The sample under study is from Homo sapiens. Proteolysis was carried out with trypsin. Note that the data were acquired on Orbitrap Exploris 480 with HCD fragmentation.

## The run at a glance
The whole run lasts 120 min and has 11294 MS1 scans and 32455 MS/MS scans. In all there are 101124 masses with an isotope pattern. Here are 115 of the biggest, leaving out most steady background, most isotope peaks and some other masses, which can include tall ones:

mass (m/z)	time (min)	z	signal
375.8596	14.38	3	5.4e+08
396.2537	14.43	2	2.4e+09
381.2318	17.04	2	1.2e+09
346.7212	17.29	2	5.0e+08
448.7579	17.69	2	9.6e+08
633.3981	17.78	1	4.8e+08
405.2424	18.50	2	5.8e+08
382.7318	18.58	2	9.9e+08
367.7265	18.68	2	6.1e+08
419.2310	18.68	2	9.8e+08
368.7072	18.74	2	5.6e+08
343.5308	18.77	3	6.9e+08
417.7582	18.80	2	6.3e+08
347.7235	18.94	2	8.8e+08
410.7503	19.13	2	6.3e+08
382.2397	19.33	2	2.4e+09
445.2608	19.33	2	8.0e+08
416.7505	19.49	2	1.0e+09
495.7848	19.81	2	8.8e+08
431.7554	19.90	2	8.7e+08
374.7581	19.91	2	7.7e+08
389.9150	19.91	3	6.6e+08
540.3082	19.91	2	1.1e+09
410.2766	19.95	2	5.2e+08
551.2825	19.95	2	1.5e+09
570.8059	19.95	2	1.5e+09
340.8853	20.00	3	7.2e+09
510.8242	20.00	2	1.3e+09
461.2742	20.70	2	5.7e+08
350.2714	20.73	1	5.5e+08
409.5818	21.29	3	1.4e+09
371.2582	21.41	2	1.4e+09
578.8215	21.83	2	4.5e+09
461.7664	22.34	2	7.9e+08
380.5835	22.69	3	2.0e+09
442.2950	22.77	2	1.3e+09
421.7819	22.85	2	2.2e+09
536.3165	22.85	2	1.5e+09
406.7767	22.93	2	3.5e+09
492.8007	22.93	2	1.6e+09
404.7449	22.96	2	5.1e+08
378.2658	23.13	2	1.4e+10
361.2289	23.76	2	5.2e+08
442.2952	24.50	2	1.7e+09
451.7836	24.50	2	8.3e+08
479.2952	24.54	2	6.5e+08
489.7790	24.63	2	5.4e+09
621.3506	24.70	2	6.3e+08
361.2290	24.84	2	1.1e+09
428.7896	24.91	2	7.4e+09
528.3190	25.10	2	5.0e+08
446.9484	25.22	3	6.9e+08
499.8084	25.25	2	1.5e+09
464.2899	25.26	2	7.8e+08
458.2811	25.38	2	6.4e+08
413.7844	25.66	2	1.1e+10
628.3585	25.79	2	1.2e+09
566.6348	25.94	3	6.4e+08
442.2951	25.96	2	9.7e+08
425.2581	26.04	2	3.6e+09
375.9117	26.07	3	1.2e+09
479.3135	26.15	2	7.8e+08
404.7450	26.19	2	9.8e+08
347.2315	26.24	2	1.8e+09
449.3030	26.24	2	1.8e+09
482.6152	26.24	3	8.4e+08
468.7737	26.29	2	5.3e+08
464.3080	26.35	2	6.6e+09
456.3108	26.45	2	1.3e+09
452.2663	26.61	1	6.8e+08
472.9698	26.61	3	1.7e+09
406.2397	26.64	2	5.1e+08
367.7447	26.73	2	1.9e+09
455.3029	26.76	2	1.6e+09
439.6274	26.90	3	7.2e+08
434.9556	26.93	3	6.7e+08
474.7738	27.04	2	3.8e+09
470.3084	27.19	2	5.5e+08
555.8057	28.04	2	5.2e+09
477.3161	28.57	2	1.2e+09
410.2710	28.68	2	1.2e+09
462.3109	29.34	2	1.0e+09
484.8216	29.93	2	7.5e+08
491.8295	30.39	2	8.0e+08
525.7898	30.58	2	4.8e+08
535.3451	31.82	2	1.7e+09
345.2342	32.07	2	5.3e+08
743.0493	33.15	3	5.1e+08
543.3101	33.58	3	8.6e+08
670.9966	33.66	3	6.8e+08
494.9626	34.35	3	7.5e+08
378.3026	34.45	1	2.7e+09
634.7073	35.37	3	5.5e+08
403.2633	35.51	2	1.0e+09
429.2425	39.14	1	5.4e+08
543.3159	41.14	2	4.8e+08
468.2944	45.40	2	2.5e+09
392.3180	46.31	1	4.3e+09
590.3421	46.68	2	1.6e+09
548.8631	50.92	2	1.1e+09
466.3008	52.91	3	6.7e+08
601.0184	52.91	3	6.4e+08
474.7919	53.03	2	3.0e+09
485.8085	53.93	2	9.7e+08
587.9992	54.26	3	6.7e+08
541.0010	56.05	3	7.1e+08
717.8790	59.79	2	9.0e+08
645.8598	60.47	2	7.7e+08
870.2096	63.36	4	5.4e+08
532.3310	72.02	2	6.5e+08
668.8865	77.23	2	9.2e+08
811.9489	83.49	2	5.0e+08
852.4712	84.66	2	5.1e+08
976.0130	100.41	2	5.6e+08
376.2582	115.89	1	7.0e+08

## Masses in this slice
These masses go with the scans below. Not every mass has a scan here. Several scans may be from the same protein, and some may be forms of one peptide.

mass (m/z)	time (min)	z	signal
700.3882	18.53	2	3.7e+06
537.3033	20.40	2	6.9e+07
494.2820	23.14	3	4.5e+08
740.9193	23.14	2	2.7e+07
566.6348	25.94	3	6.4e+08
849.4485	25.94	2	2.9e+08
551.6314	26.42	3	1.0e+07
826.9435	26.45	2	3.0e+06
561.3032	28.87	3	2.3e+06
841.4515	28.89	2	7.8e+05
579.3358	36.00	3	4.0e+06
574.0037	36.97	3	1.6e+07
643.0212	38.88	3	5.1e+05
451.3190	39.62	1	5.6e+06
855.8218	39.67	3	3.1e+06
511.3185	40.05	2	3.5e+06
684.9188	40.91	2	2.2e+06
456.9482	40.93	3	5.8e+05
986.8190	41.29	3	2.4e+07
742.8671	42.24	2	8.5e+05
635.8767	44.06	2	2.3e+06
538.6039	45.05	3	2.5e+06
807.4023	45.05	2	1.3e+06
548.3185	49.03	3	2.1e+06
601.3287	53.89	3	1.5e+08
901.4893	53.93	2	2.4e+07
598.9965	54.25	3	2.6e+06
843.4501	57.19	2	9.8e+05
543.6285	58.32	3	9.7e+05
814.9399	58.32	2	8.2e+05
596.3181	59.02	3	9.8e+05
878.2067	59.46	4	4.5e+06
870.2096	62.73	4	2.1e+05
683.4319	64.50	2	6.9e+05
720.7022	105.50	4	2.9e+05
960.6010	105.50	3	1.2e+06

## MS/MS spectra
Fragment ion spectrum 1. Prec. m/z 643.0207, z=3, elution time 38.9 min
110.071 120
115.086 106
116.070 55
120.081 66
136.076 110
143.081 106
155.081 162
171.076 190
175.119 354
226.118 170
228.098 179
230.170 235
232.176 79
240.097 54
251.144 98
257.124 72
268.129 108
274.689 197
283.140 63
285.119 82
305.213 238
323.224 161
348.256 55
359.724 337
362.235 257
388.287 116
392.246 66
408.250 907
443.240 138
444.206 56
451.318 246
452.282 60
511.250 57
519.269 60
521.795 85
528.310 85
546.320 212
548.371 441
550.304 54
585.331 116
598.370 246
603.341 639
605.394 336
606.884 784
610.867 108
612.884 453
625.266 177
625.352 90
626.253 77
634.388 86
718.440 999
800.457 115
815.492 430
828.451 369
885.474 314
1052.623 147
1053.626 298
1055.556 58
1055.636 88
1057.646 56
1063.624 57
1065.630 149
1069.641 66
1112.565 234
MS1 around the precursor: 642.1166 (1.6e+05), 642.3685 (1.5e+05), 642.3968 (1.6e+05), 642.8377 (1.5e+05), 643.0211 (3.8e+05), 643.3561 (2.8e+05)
Fragment annotation:
718.440	y4
408.250	y5++
603.341	b4
548.371	y2
815.492	y5
828.451	b6
359.724	y4++
605.394	y3
885.474	b7
362.235	b1
451.318	y1
305.213	whole tag
1112.565	b10
546.320	b3
274.689	y2++
171.076	internal GP[Oxidation]
228.098	internal GP[Oxidation]G
226.118	internal PQ
155.081	internal GP
585.331	b4-H2O
800.457	a6
268.129	internal GPP[Oxidation]
143.081	internal GP[Oxidation]-CO
521.795	y8++
528.310	b3-H2O
285.119	internal GP[Oxidation]GG
283.140	internal GPQ
550.304	y9++
First choice: [TMTpro]-GPSGPQGP[Oxidation]GGPP[Oxidation]GPK[TMTpro]
Match confidence: favoured, 70%
Competing matches: nothing close
From: Collagen alpha-1(I) chain (COL1A1, P02452), if the peptide is right

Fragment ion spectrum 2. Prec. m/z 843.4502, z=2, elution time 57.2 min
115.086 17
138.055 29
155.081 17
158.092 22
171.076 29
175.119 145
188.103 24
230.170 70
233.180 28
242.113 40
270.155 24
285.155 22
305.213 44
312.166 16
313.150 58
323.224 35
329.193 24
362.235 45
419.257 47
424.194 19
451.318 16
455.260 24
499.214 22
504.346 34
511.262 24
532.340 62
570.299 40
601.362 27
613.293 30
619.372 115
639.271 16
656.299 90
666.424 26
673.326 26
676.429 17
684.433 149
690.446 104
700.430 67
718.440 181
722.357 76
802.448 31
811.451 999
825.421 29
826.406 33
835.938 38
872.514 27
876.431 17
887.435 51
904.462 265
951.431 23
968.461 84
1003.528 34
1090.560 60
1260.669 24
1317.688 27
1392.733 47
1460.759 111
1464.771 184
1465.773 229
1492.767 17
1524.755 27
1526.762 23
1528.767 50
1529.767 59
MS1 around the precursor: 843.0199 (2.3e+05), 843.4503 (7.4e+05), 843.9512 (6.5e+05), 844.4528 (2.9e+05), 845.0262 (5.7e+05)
Fragment annotation:
811.451	parent-CH4SO++
904.462	y10-CH4SO
718.440	b5
175.119	y1
619.372	b4
690.446	a5
968.461	y10
700.430	b5-H2O
532.340	b3
1090.560	y12-CH4SO
419.257	b2
362.235	b1
305.213	whole tag
242.113	internal GPS
570.299	y6
1003.528	y11-CH4SO
504.346	a3
601.362	b4-H2O
872.514	b7
329.193	y3
1260.669	y14-CH4SO
951.431	y10-NH3
158.092	y1-NH3
312.166	y3-NH3
First choice: [TMTpro]-GGISVPGPM[Oxidation]GPSGPR
Match confidence: favoured, 70%
Competing matches: [TMTpro]-GGISVPGP[Oxidation]MGPSGPR (outside chance, 15%); [TMTpro]-GGISVP[Oxidation]GPMGPSGPR (outside chance, 10%)
From: Collagen alpha-1(I) chain (COL1A1, P02452)

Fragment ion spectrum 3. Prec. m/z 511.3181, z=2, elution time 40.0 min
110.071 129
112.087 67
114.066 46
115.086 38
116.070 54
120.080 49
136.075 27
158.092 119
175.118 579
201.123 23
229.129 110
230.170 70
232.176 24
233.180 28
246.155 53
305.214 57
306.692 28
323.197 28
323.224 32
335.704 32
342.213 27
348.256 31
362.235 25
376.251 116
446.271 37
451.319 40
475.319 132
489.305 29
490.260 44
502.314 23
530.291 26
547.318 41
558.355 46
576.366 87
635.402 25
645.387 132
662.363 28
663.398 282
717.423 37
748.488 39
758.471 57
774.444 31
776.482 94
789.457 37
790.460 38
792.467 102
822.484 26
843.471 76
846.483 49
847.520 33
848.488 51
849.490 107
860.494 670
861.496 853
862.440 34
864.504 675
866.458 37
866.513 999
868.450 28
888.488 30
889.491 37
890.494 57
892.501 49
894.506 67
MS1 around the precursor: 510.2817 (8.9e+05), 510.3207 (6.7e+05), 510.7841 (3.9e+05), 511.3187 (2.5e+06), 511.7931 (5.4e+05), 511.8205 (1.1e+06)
Fragment annotation:
175.118	y1
663.398	b4
475.319	b2
645.387	b4-H2O
158.092	y1-NH3
376.251	b1
229.129	y2-NH3
776.482	b5
576.366	b3
112.087	imm R-NH3
305.214	whole tag
758.471	b5-H2O
246.155	y2
558.355	b3-H2O
547.318	y5
748.488	a5
446.271	y4
847.520	b6
348.256	a1
342.213	y3-NH3
530.291	y5-NH3
635.402	a4
502.314	parent-H2O++
First choice: [TMTpro]-AVTSIAR
Match confidence: secure, 98%
Competing matches: nothing close
From: Dihydropyrimidine dehydrogenase [NADP(+)] (DPYD, Q12882)

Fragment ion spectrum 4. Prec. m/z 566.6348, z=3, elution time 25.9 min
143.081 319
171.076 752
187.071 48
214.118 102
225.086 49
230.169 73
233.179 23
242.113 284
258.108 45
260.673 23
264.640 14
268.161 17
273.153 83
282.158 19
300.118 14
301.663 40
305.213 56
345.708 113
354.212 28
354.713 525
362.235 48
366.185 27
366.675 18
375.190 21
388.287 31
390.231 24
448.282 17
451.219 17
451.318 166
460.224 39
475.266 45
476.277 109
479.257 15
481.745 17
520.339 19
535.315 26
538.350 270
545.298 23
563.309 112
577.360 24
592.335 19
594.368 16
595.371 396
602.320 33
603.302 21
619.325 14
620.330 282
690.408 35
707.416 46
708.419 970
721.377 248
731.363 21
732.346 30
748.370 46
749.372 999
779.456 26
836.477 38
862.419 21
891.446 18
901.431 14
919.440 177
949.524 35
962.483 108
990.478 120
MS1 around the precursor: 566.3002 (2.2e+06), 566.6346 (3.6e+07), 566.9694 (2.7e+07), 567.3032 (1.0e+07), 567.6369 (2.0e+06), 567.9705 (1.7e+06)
Fragment annotation:
749.372	b5
708.419	y4
171.076	internal P[Oxidation]G
354.713	y4++
595.371	y3
143.081	internal P[Oxidation]G-CO
242.113	internal P[Oxidation]GA
620.330	b4
538.350	y2
721.377	a5
919.440	b7
451.318	y1
990.478	b8
345.708	y4-H2O++
563.309	b3
476.277	b2
962.483	a8
305.213	whole tag
362.235	b1
187.071	internal GE
475.266	y7++
258.108	internal P[Oxidation]GS
836.477	y6
949.524	y7
690.408	y4-H2O
602.320	b4-H2O
732.346	b5-NH3
535.315	a3
779.456	y5
577.360	y3-H2O
390.231	y5++
545.298	b3-H2O
260.673	y2-H2O++
603.302	b4-NH3
731.363	b5-H2O
862.419	b6
520.339	y2-H2O
592.335	a4
891.446	a7
448.282	a2
300.118	internal GEP[Oxidation]
901.431	b7-H2O
First choice: [TMTpro]-GNSGEP[Oxidation]GAP[Oxidation]GSK[TMTpro]
Match confidence: probable, 90%
Competing matches: nothing close
From: Collagen alpha-1(I) chain (COL1A1, P02452)

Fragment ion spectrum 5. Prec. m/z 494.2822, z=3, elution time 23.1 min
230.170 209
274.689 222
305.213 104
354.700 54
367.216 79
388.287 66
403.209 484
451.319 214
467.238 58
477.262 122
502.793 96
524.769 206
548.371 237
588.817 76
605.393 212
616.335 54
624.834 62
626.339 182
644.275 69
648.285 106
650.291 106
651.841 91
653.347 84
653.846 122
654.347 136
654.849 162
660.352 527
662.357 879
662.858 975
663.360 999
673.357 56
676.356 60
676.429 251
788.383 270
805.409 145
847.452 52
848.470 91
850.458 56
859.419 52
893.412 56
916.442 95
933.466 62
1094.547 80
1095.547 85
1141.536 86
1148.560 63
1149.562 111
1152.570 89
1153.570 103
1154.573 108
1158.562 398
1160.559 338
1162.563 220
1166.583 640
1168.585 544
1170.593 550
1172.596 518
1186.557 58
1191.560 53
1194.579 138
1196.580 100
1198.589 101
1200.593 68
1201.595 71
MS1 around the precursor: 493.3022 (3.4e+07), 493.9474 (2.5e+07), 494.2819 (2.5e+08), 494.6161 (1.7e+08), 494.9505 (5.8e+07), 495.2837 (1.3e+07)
Fragment annotation:
403.209	b5++
788.383	b5-NH3
676.429	y4
548.371	y2
274.689	y2++
451.319	y1
605.393	y3
805.409	b5
477.262	b2
305.213	whole tag
502.793	y7++
916.442	b7-NH3
848.470	y6
933.466	b7
467.238	b7++
673.357	b4-NH3
616.335	b3-NH3
859.419	b6-NH3
First choice: [TMTpro]-GDRGDAGPK[TMTpro]
Match confidence: secure, 99%
Competing matches: nothing close
From: Collagen alpha-1(I) chain (COL1A1, P02452)

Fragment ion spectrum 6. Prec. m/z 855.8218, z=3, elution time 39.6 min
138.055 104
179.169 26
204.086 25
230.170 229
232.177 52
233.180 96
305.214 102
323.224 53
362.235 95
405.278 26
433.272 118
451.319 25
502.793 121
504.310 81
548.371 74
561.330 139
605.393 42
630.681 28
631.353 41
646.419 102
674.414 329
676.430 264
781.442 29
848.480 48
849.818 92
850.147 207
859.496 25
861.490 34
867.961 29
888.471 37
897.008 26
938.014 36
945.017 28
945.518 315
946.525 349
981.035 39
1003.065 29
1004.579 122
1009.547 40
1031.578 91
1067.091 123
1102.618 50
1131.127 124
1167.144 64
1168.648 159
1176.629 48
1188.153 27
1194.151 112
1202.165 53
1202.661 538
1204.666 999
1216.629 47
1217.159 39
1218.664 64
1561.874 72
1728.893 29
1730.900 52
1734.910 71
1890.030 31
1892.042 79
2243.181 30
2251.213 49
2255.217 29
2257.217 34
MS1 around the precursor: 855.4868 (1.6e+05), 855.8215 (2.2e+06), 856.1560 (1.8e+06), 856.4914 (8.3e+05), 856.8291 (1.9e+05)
Compared with scan 5, this peptide measures about 1084.62 Da heavier. The peaks in common include scan 5's y1, y2, y3, y4, y6 and y7++. Shifted by that mass, divided by the ion's charge: scan 5's b2 to 1561.874 (b11 here), b5 to 1890.030 (b14 here), b5++ to 945.518 (b14++ here), b7++ to 1009.547 (b16++ here).
Fragment annotation:
946.525	y13++
674.414	b5
945.518	b14++
676.430	y4
850.147	parent-NH3+++
561.330	b4
1067.091	y16++
1004.579	y7
502.793	y7++
433.272	b2
305.214	whole tag
646.419	a5
362.235	b1
849.818	parent-H2O+++
1031.578	y15++
504.310	b3
1892.042	y13
548.371	y2
1561.874	b11
1102.618	y17++
1176.629	y9
848.480	y6
605.393	y3
1009.547	b16++
981.035	b15++
888.471	internal P[Oxidation]GP[Oxidation]K[TMTpro]GD
938.014	y13-NH3++
861.490	y11++
1890.030	b14
1003.065	y14++
781.442	b11++
405.278	a2
451.319	y1
859.496	b12++
First choice: [TMTpro]-GAAGLP[Oxidation]GP[Oxidation]K[TMTpro]GDRGDAGPK[TMTpro]
Match confidence: favoured, 75%
Competing matches: nothing close
From: Collagen alpha-1(I) chain (COL1A1, P02452), if the peptide is right

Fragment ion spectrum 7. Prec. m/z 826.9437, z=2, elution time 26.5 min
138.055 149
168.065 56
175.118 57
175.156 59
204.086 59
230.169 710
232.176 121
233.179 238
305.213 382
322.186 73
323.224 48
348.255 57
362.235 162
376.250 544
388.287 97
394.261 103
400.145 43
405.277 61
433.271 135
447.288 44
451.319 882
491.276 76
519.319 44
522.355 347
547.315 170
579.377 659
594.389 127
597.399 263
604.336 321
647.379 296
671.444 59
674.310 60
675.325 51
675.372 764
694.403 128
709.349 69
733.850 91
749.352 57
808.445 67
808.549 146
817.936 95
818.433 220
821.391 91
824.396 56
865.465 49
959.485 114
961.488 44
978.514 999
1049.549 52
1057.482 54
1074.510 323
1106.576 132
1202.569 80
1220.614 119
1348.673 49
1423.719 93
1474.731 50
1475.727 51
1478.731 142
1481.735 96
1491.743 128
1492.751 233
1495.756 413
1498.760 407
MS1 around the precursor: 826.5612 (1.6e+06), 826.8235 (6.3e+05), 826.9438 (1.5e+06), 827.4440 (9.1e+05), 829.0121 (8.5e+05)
Fragment annotation:
978.514	y7
451.319	y1
675.372	b5
579.377	y3
305.213	whole tag
522.355	y2
1074.510	b9
604.336	b4
647.379	a5
818.433	parent-NH3++
547.315	b3
362.235	b1
433.271	b2
1106.576	y9
694.403	y4
1220.614	y10
959.485	b8
817.936	parent-H2O++
1202.569	b11
808.445	y5
405.277	a2
1057.482	b9-NH3
1049.549	y8
865.465	y6
519.319	a3
961.488	y7-NH3
400.145	internal P[Oxidation]GND
First choice: [TMTpro]-GANGAP[Oxidation]GNDGAK[TMTpro]
Match confidence: probable, 90%
Competing matches: nothing close
From: Collagen alpha-1(I) chain (COL1A1, P02452)

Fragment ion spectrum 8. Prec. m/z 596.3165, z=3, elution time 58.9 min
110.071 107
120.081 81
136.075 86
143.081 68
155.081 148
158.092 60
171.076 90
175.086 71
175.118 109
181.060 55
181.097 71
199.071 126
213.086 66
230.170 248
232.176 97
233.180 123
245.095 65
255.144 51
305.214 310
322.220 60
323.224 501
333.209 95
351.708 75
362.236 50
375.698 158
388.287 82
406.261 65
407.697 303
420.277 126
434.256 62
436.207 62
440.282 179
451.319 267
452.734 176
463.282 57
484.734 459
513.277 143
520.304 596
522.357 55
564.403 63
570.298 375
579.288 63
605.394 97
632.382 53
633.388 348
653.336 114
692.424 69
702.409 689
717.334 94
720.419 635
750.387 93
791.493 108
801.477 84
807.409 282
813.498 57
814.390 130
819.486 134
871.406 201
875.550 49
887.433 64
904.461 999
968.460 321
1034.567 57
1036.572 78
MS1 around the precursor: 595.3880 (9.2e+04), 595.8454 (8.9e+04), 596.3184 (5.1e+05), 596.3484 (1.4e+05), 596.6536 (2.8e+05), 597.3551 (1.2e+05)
Fragment annotation:
904.461	y10-CH4SO
702.409	b5-H2O
720.419	b5
520.304	b3
484.734	y10++
570.298	y6
633.388	b4
968.460	y10
305.214	whole tag
407.697	y8++
807.409	y9-CH4SO
871.406	y9
452.734	y10-CH4SO++
375.698	y8-CH4SO++
155.081	internal PG
513.277	y5
819.486	b6
814.390	y8
653.336	y7-CH4SO
175.118	y1
791.493	a6
605.394	a4
717.334	y7
750.387	y8-CH4SO
801.477	b6-H2O
692.424	a5
245.095	internal PM[Oxidation]
406.261	b1
436.207	y9++
158.092	y1-NH3
463.282	b2
255.144	y2-NH3
First choice: [TMTpro]-TGGISVPGPM[Oxidation]GPSGPR
Match confidence: probable, 90%
Competing matches: [TMTpro]-TGGISVPGP[Oxidation]MGPSGPR (outside chance, 5%)
From: Collagen alpha-1(I) chain (COL1A1, P02452)

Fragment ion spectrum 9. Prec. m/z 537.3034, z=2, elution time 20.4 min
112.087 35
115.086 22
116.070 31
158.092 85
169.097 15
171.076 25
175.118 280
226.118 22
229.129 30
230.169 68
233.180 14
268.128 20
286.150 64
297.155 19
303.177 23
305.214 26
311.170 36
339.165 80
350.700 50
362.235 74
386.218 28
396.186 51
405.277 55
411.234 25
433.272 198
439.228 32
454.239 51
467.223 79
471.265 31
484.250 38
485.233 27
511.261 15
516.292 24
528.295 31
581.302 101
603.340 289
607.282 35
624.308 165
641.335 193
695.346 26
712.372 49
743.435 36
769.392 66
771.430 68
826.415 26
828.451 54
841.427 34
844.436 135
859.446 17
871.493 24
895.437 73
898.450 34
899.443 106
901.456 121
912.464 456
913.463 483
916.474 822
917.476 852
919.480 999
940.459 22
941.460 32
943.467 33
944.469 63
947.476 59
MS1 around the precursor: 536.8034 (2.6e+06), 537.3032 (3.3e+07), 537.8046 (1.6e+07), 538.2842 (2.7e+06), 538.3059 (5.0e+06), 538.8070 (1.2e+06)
Fragment annotation:
603.340	b4
175.118	y1
433.272	b2
641.335	y7
624.308	y7-NH3
158.092	y1-NH3
339.165	internal AP[Oxidation]GP
467.223	internal P[Oxidation]GPAGA
362.235	b1
771.430	b6
286.150	y3-NH3
405.277	a2
828.451	b7
396.186	internal P[Oxidation]GPAG
454.239	y5-NH3
712.372	y8
743.435	a6
112.087	imm R-NH3
471.265	y5
229.129	y2-NH3
695.346	y8-NH3
305.214	whole tag
303.177	y3
226.118	internal GPA
268.128	internal P[Oxidation]GP
297.155	internal PAGA
511.261	y6-NH3
First choice: [TMTpro]-GAP[Oxidation]GPAGAR
Match confidence: favoured, 75%
Competing matches: nothing close
From: Collagen alpha-1(I) chain (COL1A1, P02452) (or a close relative), if the peptide is right

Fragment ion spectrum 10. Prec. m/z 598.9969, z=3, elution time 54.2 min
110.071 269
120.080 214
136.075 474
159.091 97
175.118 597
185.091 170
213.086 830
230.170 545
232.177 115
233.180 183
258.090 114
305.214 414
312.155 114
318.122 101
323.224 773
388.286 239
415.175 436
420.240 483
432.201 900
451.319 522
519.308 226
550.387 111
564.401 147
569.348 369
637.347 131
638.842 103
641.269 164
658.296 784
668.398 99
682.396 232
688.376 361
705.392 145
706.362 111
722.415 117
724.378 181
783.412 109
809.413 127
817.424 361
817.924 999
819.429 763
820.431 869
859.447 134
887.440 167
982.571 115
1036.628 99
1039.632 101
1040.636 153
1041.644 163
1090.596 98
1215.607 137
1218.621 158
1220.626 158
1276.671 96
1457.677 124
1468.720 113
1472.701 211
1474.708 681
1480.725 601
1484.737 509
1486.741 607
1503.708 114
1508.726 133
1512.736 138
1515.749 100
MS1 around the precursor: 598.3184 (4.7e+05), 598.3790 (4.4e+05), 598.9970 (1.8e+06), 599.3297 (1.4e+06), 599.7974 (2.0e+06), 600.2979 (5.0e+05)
Fragment annotation:
432.201	y3
658.296	y5
175.118	y1
420.240	b1
415.175	y3-NH3
305.214	whole tag
569.348	b4++
688.376	y8++
682.396	b6++
519.308	b2
641.269	y5-NH3
705.392	b3
722.415	b7-NH3++
638.842	y7++
318.122	y2-NH3
1090.596	y6
159.091	imm W
1276.671	y7
First choice: [TMTpro]-DVWK[TMTpro]PEPC[Carbamidomethyl]R
Match confidence: secure, 99%
Competing matches: nothing close
From: Collagen alpha-1(I) chain (COL1A1, P02452) (or a close relative)

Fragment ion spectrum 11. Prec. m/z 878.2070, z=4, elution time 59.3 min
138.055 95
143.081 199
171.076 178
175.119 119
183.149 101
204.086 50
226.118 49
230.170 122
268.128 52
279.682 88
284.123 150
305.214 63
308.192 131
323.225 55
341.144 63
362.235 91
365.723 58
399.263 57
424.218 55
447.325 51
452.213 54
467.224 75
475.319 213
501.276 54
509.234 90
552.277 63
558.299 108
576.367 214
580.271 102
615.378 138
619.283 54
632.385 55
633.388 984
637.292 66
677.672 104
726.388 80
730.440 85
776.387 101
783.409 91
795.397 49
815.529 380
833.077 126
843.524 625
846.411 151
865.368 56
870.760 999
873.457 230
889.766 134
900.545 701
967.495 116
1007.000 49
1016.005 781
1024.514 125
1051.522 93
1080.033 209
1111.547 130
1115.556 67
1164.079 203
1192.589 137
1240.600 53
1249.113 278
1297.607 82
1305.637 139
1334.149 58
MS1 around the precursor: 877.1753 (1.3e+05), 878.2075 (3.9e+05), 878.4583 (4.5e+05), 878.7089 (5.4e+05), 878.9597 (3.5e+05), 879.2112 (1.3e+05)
Fragment annotation: none
First choice: unassigned

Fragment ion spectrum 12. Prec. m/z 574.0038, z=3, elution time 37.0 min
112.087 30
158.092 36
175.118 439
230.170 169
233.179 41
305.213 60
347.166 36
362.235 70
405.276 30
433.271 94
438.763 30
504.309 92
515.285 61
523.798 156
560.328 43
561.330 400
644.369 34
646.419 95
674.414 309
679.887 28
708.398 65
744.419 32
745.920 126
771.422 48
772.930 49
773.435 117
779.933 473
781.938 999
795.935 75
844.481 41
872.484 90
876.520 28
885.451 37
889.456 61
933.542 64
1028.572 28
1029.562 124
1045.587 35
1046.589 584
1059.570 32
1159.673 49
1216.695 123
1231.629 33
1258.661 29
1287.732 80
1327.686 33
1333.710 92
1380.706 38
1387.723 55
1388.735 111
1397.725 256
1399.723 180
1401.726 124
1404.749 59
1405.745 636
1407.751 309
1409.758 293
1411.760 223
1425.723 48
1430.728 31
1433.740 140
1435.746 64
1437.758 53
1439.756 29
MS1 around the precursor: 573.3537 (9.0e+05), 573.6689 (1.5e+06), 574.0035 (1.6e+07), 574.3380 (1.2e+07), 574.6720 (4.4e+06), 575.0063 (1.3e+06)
Fragment annotation:
1046.589	y7
175.118	y1
561.330	b4
674.414	b5
523.798	y7++
1029.562	y7-NH3
1216.695	y9
646.419	a5
433.271	b2
504.309	b3
1287.732	y10
362.235	b1
933.542	y6
515.285	y7-NH3++
305.213	whole tag
1159.673	y8
844.481	b7
158.092	y1-NH3
347.166	y3
644.369	y10++
112.087	imm R-NH3
405.276	a2
438.763	y5++
679.887	y11++
1028.572	y7-H2O
876.520	y5
First choice: [TMTpro]-GAAGLP[Oxidation]GPK[TMTpro]GDR
Match confidence: probable, 90%
Competing matches: nothing close
From: Collagen alpha-1(I) chain (COL1A1, P02452)

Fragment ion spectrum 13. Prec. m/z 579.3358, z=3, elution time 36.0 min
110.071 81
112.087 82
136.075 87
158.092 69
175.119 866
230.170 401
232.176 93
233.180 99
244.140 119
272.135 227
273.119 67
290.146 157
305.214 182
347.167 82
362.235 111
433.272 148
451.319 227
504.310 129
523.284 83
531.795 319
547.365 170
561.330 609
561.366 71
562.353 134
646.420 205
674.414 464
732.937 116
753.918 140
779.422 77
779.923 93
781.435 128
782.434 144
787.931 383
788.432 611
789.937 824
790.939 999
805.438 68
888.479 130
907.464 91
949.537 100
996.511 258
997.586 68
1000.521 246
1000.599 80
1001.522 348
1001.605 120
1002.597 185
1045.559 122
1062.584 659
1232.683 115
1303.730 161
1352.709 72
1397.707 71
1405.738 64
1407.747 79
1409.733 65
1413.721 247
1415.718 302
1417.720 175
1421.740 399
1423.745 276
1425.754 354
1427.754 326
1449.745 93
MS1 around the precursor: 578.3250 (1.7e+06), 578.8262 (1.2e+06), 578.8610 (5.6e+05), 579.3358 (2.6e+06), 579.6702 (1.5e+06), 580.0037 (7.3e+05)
Relative to scan 12, this peptide measures about 16.00 Da heavier. The peaks in common include that scan's b1, b2, b3, b4, b5, y1 and y3. Shifted by that mass, divided by the ion's charge: that scan's y6 to 949.537, y7 to 1062.584, y7++ to 531.795, y9 to 1232.683, y10 to 1303.730.
Fragment annotation:
175.119	y1
1062.584	y7
561.330	b4
674.414	b5
531.795	y7++
272.135	y2-H2O
646.420	a5
305.214	whole tag
1303.730	y10
290.146	y2
433.272	b2
888.479	internal P[Oxidation]GP[Oxidation]K[TMTpro]GD
504.310	b3
1045.559	y7-NH3
1232.683	y9
362.235	b1
949.537	y6
523.284	y7-NH3++
112.087	imm R-NH3
347.167	y3
158.092	y1-NH3
273.119	y2-NH3
First choice: [TMTpro]-GAAGLP[Oxidation]GP[Oxidation]K[TMTpro]GDR
Match confidence: favoured, 75%
Competing matches: nothing close
From: Collagen alpha-1(I) chain (COL1A1, P02452), if the peptide is right

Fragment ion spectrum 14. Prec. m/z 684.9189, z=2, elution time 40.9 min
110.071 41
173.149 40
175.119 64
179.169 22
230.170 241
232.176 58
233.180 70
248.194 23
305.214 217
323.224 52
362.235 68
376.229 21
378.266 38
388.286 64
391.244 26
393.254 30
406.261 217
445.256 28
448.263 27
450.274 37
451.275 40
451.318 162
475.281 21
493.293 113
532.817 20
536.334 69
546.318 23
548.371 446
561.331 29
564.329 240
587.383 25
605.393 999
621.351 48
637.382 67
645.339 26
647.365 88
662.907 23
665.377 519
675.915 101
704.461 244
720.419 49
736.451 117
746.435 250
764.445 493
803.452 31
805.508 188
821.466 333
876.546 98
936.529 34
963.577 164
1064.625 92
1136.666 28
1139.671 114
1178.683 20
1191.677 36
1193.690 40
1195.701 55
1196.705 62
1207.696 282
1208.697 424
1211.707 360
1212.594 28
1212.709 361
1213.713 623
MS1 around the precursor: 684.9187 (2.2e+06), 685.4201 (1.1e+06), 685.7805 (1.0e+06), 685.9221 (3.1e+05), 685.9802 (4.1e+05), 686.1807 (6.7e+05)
Fragment annotation:
605.393	y3
665.377	b4
764.445	b5
548.371	y2
821.466	b6
746.435	b5-H2O
704.461	y4
564.329	b3
406.261	b1
305.214	whole tag
805.508	y5
963.577	y7
451.318	y1
736.451	a5
493.293	b2
675.915	parent-H2O++
876.546	y6
647.365	b4-H2O
536.334	a3
637.382	a4
378.266	a1
803.452	b6-H2O
587.383	y3-H2O
546.318	b3-H2O
475.281	b2-H2O
First choice: [TMTpro]-TSATVGPK[TMTpro]
Match confidence: secure, 99%
Competing matches: nothing close
From: Histone H2AX (H2AX, P16104)

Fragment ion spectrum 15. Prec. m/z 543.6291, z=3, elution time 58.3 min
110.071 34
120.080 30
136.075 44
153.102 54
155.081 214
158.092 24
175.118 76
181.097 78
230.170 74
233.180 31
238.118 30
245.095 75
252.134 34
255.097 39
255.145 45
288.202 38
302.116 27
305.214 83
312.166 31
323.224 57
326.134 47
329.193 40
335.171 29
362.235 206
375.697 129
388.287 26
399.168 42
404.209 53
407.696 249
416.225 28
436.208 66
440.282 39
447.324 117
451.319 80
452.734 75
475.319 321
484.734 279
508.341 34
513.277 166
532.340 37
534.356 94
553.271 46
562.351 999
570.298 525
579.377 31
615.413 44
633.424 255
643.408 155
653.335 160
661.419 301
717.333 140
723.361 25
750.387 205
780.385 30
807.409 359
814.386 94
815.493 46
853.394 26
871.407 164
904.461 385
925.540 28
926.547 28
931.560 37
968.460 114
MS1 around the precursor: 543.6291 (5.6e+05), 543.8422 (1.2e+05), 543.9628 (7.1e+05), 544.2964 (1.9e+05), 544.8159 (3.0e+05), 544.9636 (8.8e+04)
Against scan 8, the neutral mass is about 158.06 Da lighter. Recurring here: scan 8's y6, y7, y8, y8++, y9, y9++, y10 and y10++. Moved by the same mass: scan 8's b3 to 362.235 (b1 here), b4 to 475.319 (b2 here), b5 to 562.351 (b3 here), b6 to 661.419 (b4 here).
Fragment annotation:
562.351	b3
570.298	y6
904.461	y10-CH4SO
807.409	y9-CH4SO
475.319	b2
661.419	b4
484.734	y10++
633.424	a4
407.696	y8++
155.081	internal PG
362.235	b1
750.387	y8-CH4SO
513.277	y5
871.407	y9
653.335	y7-CH4SO
643.408	b4-H2O
717.333	y7
375.697	y8-CH4SO++
447.324	a2
968.460	y10
534.356	a3
814.386	y8
305.214	whole tag
175.118	y1
245.095	internal PM[Oxidation]
452.734	y10-CH4SO++
436.208	y9++
404.209	y9-CH4SO++
815.493	b6
553.271	y6-NH3
255.145	y2-NH3
399.168	internal PGPM[Oxidation]
329.193	y3
252.134	internal PGP
312.166	y3-NH3
416.225	y4
302.116	internal GPM[Oxidation]
853.394	y9-H2O
158.092	y1-NH3
First choice: [TMTpro]-GISVPGPM[Oxidation]GPSGPR
Match confidence: probable, 95%
Competing matches: nothing close
From: Collagen alpha-1(I) chain (COL1A1, P02452)

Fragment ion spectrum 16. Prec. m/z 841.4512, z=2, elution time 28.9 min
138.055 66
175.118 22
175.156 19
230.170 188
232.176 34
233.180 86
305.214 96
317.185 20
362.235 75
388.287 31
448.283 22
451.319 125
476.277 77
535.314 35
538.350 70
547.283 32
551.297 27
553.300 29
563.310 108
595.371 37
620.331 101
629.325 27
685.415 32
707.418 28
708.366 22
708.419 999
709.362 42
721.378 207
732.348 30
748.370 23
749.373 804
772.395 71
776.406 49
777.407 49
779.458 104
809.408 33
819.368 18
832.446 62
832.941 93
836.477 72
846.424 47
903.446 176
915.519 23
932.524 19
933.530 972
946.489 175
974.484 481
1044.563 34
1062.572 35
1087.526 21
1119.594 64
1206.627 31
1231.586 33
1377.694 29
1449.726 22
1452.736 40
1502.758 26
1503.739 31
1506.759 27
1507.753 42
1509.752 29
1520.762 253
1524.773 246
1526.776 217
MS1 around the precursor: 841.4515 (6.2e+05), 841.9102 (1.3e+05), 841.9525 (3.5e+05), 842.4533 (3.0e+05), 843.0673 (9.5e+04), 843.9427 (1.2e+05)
Compared with scan 4, this peptide measures about 15.99 Da lighter. The peaks in common include scan 4's b4, b5, y1, y2, y3, y4, y5 and y6. Moved by the same mass: scan 4's b6 to 846.424, b7 to 903.446, b8 to 974.484, y7 to 933.530.
Fragment annotation:
708.419	y4
933.530	y7
749.373	b5
974.484	b8
721.378	a5
903.446	b7
946.489	a8
451.319	y1
563.310	b3
779.458	y5
620.331	b4
305.214	whole tag
832.941	parent-NH3++
476.277	b2
362.235	b1
836.477	y6
538.350	y2
1119.594	y9
832.446	parent-H2O++
846.424	b6
595.371	y3
535.314	a3
1062.572	y8
1044.563	y8-H2O
1231.586	b11
1206.627	y10
732.348	b5-NH3
551.297	y9-H2O++
915.519	y7-H2O
448.283	a2
1087.526	b9
First choice: [TMTpro]-GNSGEPGAP[Oxidation]GSK[TMTpro]
Match confidence: probable, 90%
Competing matches: nothing close
From: Collagen alpha-1(I) chain (COL1A1, P02452)

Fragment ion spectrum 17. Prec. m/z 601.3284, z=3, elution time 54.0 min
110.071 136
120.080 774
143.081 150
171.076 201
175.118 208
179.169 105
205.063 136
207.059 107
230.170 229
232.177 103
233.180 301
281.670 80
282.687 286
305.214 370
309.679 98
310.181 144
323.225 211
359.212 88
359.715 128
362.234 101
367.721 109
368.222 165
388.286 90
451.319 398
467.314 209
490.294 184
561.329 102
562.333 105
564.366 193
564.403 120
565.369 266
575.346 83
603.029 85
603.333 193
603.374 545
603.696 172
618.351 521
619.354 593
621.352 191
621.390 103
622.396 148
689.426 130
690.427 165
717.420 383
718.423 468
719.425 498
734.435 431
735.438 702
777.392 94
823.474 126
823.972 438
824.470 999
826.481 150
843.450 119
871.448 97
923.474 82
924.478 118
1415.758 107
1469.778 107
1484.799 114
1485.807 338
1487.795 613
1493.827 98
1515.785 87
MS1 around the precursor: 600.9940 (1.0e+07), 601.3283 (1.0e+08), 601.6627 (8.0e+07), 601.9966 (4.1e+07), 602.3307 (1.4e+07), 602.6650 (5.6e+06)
Fragment annotation:
120.080	imm F
603.374	y3-H2O
618.351	b4
734.435	y4
451.319	y1
717.420	b5
305.214	whole tag
282.687	y2++
564.366	y2
490.294	b2
689.426	a5
367.721	y4++
621.390	y3
561.329	b3
362.234	b1
359.212	y4-NH3++
First choice: [TMTpro]-GQAGVM[Oxidation]GFP[Oxidation]GP[Oxidation]K[TMTpro]
Match confidence: probable, 90%
Competing matches: nothing close
From: Collagen alpha-1(I) chain (COL1A1, P02452)

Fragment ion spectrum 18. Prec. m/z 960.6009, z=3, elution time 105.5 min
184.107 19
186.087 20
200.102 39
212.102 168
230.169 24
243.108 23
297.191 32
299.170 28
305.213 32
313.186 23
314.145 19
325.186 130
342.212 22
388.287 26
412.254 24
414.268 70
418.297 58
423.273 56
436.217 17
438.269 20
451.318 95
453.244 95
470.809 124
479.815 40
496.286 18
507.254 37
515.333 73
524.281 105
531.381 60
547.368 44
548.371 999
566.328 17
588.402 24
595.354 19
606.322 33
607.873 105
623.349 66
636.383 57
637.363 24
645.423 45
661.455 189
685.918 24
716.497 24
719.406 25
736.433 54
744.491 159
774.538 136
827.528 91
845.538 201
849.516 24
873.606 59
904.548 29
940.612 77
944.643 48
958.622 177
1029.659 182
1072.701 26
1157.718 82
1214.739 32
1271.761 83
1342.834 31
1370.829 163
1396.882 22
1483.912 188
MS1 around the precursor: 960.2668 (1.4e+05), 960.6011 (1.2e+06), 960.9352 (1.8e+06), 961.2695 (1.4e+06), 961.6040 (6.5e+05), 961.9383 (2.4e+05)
Fragment annotation:
548.371	y2
845.538	b6
661.455	y3
1483.912	b13
1029.659	b8
958.622	b7
212.102	internal PN
1370.829	b12
744.491	b5
774.538	y4
325.186	internal LPN
524.281	internal PNIQA
453.244	internal PNIQ
451.318	y1
827.528	b6-H2O
1271.761	b11
1157.718	b9
940.612	b7-H2O
623.349	internal PNIQAV
531.381	b2
873.606	y5
418.297	b1
944.643	y6
645.423	b4
200.102	internal AQ
305.213	whole tag
1214.739	b10
1342.834	a12
299.170	internal QAV
1072.701	y7
716.497	a5
588.402	b3
412.254	internal IQAV
243.108	internal QGG
313.186	internal IAQ
1396.882	y10
438.269	internal LPNI
186.087	internal QG
184.107	internal PN-CO
314.145	internal AQGG
First choice: [TMTpro]-LLGGVTIAQGGVLPNIQAVLLPK[TMTpro]
Match confidence: secure, 99%
Competing matches: nothing close
From: Histone H2AX (H2AX, P16104) (or a close relative)

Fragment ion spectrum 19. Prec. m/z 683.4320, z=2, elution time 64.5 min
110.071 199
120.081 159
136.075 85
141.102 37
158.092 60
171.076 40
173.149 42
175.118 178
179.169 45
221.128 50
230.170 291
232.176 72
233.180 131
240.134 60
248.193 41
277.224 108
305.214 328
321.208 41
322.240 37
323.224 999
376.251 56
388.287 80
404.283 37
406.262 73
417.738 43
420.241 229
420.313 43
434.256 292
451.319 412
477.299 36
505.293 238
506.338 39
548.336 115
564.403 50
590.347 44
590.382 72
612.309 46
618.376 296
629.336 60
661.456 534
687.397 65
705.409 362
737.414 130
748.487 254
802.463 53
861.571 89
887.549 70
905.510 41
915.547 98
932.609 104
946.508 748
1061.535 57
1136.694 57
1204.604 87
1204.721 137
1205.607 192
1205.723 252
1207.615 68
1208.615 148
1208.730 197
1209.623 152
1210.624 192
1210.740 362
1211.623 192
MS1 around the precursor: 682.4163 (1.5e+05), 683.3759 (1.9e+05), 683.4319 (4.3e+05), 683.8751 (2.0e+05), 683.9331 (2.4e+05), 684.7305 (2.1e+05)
Fragment annotation:
661.456	y3
451.319	y1
705.409	b4
305.214	whole tag
618.376	b3
434.256	b1
748.487	y4
505.293	b2
932.609	y6
915.547	b6
861.571	y5
406.262	a1
590.382	a3
887.549	a6
687.397	b4-H2O
802.463	b5
564.403	y2
477.299	a2
First choice: [TMTpro]-EALSPIK[TMTpro]
Match confidence: uncertain, 50%
Competing matches: [TMTpro]-EAISPLK[TMTpro] (uncertain, 50%)
From: Dihydropyrimidine dehydrogenase [NADP(+)] (DPYD, Q12882) (or a close relative)

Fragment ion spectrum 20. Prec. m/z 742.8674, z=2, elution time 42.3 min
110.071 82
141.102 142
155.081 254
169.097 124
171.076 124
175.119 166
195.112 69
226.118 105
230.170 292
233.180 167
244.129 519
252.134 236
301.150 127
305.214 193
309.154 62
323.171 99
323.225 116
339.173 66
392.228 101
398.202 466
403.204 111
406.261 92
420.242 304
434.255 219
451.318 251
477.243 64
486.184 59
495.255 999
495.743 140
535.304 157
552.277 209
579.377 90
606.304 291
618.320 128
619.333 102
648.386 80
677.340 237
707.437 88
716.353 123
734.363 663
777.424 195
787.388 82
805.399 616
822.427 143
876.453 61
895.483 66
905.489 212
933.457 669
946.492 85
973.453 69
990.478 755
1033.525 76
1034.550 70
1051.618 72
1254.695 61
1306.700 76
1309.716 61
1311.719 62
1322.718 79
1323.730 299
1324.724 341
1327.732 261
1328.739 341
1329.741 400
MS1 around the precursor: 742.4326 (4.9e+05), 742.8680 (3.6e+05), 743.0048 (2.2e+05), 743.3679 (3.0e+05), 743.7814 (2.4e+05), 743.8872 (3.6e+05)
Fragment annotation:
495.255	y6
990.478	b8
933.457	b7
734.363	b5
805.399	b6
244.129	y3
398.202	y5
420.242	b1
606.304	b3
155.081	internal GP
677.340	b4
252.134	internal GPP
552.277	y7
305.214	whole tag
141.102	internal PA-CO
301.150	y4
169.097	internal PA
716.353	b5-H2O
226.118	y3-H2O
323.171	internal PGPA
787.388	b6-H2O
195.112	internal PP
973.453	b8-NH3
309.154	internal GPPG
First choice: [TMTpro]-DGEAGAQGPPGPAG
Match confidence: secure, 99%
Competing matches: nothing close
From: Collagen alpha-1(I) chain (COL1A1, P02452)

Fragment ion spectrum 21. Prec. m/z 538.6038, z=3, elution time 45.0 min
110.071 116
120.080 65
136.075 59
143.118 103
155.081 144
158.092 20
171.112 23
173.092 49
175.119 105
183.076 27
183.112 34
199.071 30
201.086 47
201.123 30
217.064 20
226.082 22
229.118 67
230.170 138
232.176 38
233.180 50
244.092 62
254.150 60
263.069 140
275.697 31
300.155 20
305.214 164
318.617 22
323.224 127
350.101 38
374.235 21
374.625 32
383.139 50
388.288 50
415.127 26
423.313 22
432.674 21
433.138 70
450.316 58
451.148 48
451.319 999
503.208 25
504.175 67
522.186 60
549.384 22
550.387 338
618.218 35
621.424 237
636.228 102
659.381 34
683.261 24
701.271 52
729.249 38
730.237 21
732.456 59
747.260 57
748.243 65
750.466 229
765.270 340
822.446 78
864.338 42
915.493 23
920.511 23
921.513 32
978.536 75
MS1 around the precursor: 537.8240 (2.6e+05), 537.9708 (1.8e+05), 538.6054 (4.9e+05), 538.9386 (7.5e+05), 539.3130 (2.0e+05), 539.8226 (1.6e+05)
Fragment annotation:
451.319	y1
765.270	b7
550.387	y2
621.424	y3
750.466	y4
305.214	whole tag
155.081	internal TA-H2O
263.069	b2
143.118	internal AV-CO
636.228	b6
433.138	b4-H2O
504.175	b5-H2O
229.118	internal EV
748.243	b7-NH3
244.092	internal NE
522.186	b5
732.456	y4-H2O
747.260	b7-H2O
701.271	b7-CH4SO
173.092	internal TA
451.148	b4
201.086	internal EA
864.338	b8
350.101	b3
618.218	b6-H2O
275.697	y2++
201.123	internal EV-CO
199.071	b2-CH4SO
183.076	internal EA-H2O
171.112	internal AV
226.082	internal NE-H2O
300.155	internal VEA
First choice: M[Oxidation]DSTANEVEAVK[TMTpro]
Match confidence: secure, 99%
Competing matches: nothing close
From: Protein disulfide-isomerase (P4HB, P07237)

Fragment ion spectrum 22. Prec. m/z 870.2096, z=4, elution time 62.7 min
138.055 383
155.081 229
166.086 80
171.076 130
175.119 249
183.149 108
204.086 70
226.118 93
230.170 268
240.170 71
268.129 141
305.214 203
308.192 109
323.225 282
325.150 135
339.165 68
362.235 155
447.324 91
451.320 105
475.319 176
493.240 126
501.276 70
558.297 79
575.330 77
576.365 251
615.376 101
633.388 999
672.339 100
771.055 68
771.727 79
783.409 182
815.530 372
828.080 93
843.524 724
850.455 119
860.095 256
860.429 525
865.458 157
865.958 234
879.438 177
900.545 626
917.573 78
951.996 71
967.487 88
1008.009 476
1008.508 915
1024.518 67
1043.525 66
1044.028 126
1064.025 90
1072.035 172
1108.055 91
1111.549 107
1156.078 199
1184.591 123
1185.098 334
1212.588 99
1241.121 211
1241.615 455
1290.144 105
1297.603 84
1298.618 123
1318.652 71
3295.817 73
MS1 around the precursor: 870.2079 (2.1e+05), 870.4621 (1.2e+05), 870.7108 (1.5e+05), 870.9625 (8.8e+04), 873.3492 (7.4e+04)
Fragment annotation:
633.388	b4
1008.508	y19++ isotope
843.524	b6
900.545	b7
860.429	y26+++ isotope
1008.009	y19++
1241.615	y25++ isotope
815.530	a6
1185.098	y24++ isotope
860.095	y26+++
576.365	b3
175.119	y1
865.958	parent-NH3++++
155.081	internal GP
1241.121	y25++
305.214	whole tag
1156.078	y23++
783.409	y9
475.319	b2
1072.035	y21++
865.458	y16++
362.235	b1
268.129	internal GPP[Oxidation]
325.150	internal GPP[Oxidation]G
171.076	internal P[Oxidation]G
493.240	internal PP[Oxidation]GPAG
1044.028	y20++ isotope
1184.591	y24++
1111.549	y13
615.376	b4-H2O
672.339	y19+++
226.118	internal GPA
447.324	a2
967.487	y11
1297.603	y15
558.297	y6
501.276	y5
771.055	y23+++
339.165	internal P[Oxidation]GPA
1024.518	y12
1043.525	y20++
First choice: [TMTpro]-GLTGPIGPP[Oxidation]GPAGAP[Oxidation]GDK[TMTpro]GESGPSGPAGPTGAR
Match confidence: favoured, 70%
Competing matches: nothing close
From: Collagen alpha-1(I) chain (COL1A1, P02452), if the peptide is right

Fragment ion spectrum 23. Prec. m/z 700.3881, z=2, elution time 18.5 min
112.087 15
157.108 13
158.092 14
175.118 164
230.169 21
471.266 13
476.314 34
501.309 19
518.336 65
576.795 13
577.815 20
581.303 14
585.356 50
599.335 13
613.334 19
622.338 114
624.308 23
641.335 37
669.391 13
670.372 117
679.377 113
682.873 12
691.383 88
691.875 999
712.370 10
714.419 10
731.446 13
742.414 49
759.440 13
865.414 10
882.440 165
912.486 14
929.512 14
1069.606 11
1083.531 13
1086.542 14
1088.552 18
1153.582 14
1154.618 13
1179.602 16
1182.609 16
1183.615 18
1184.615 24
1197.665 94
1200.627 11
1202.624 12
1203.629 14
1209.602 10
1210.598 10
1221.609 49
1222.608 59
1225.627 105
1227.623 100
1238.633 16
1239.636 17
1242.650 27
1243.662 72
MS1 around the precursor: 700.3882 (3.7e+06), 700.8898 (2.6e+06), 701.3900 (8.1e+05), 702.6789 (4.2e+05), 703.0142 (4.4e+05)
Fragment annotation:
691.875	parent-NH3++
882.440	y10
175.118	y1
691.383	parent-H2O++
518.336	b2
742.414	b5-NH3
641.335	y7
624.308	y7-NH3
577.815	b10++
613.334	b11++
501.309	b2-NH3
112.087	imm R-NH3
929.512	b7
912.486	b7-NH3
158.092	y1-NH3
731.446	a5
157.108	y1-H2O
1154.618	b10
759.440	b5
471.266	y5
712.370	y8
865.414	y10-NH3
First choice: [TMTpro]-GRP[Oxidation]GAP[Oxidation]GPAGAR
Match confidence: favoured, 75%
Competing matches: nothing close
From: Collagen alpha-1(I) chain (COL1A1, P02452), if the peptide is right

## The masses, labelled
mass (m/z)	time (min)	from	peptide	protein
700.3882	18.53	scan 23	[TMTpro]-GRP[Oxidation]GAP[Oxidation]GPAGAR (uncertain)	COL1A1, if the peptide is right
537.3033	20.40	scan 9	[TMTpro]-GAP[Oxidation]GPAGAR (uncertain)	COL1A1 (or a close relative), if the peptide is right
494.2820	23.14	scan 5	[TMTpro]-GDRGDAGPK[TMTpro]	COL1A1
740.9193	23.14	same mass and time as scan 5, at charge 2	[TMTpro]-GDRGDAGPK[TMTpro]	COL1A1
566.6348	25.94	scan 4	[TMTpro]-GNSGEP[Oxidation]GAP[Oxidation]GSK[TMTpro]	COL1A1
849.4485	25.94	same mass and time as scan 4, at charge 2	[TMTpro]-GNSGEP[Oxidation]GAP[Oxidation]GSK[TMTpro]	COL1A1
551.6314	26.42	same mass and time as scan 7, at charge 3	[TMTpro]-GANGAP[Oxidation]GNDGAK[TMTpro]	COL1A1
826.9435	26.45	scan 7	[TMTpro]-GANGAP[Oxidation]GNDGAK[TMTpro]	COL1A1
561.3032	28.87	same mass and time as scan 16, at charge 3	[TMTpro]-GNSGEPGAP[Oxidation]GSK[TMTpro]	COL1A1
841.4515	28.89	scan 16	[TMTpro]-GNSGEPGAP[Oxidation]GSK[TMTpro]	COL1A1
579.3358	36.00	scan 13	[TMTpro]-GAAGLP[Oxidation]GP[Oxidation]K[TMTpro]GDR (uncertain)	COL1A1, if the peptide is right
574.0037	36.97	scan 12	[TMTpro]-GAAGLP[Oxidation]GPK[TMTpro]GDR	COL1A1
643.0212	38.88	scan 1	[TMTpro]-GPSGPQGP[Oxidation]GGPP[Oxidation]GPK[TMTpro] (uncertain)	COL1A1, if the peptide is right
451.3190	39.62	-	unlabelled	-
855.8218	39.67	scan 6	[TMTpro]-GAAGLP[Oxidation]GP[Oxidation]K[TMTpro]GDRGDAGPK[TMTpro] (uncertain)	COL1A1, if the peptide is right
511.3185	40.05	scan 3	[TMTpro]-AVTSIAR	DPYD
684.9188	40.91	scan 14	[TMTpro]-TSATVGPK[TMTpro]	H2AX
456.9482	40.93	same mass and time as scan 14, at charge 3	[TMTpro]-TSATVGPK[TMTpro]	H2AX
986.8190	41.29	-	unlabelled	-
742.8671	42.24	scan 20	[TMTpro]-DGEAGAQGPPGPAG	COL1A1
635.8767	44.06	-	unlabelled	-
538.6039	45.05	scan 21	M[Oxidation]DSTANEVEAVK[TMTpro]	P4HB
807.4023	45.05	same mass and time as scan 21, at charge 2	M[Oxidation]DSTANEVEAVK[TMTpro]	P4HB
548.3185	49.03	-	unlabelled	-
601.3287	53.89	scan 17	[TMTpro]-GQAGVM[Oxidation]GFP[Oxidation]GP[Oxidation]K[TMTpro]	COL1A1
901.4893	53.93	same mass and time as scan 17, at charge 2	[TMTpro]-GQAGVM[Oxidation]GFP[Oxidation]GP[Oxidation]K[TMTpro]	COL1A1
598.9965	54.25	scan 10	[TMTpro]-DVWK[TMTpro]PEPC[Carbamidomethyl]R	COL1A1 (or a close relative)
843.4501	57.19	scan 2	[TMTpro]-GGISVPGPM[Oxidation]GPSGPR (site uncertain)	COL1A1
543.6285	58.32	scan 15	[TMTpro]-GISVPGPM[Oxidation]GPSGPR	COL1A1
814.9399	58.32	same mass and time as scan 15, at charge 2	[TMTpro]-GISVPGPM[Oxidation]GPSGPR	COL1A1
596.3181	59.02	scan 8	[TMTpro]-TGGISVPGPM[Oxidation]GPSGPR (site uncertain)	COL1A1
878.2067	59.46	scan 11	unlabelled	-
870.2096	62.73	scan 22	[TMTpro]-GLTGPIGPP[Oxidation]GPAGAP[Oxidation]GDK[TMTpro]GESGPSGPAGPTGAR (uncertain)	COL1A1, if the peptide is right
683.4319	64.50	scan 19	[TMTpro]-EALSPIK[TMTpro] (I or L uncertain)	DPYD (or a close relative)
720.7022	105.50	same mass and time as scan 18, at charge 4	[TMTpro]-LLGGVTIAQGGVLPNIQAVLLPK[TMTpro]	H2AX (or a close relative)
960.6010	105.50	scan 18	[TMTpro]-LLGGVTIAQGGVLPNIQAVLLPK[TMTpro]	H2AX (or a close relative)

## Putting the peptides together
- Scans 2, 4, 5, 7, 8, 10, 12, 15, 16, 17 and 20: 10 peptides of Collagen alpha-1(I) chain (COL1A1, P02452). These scans cover residues 51-59, 172-187, 431-442, 575-586, 613-626, 698-709 and 734-751 of its 1464 residues. 1 of the peptides could also come from a close relative. Scans 1, 6, 9, 13, 22 and 23 may belong here too.
- Scans 3 and 19: 2 peptides of Dihydropyrimidine dehydrogenase [NADP(+)] (DPYD, Q12882). These scans cover residues 449-455 and 777-783 of its 1025 residues. 1 of the peptides could also come from a close relative.
- Scans 14 and 18: 2 peptides of Histone H2AX (H2AX, P16104). These scans cover residues 97-119 and 121-128 of its 143 residues. 1 of the peptides could also come from a close relative.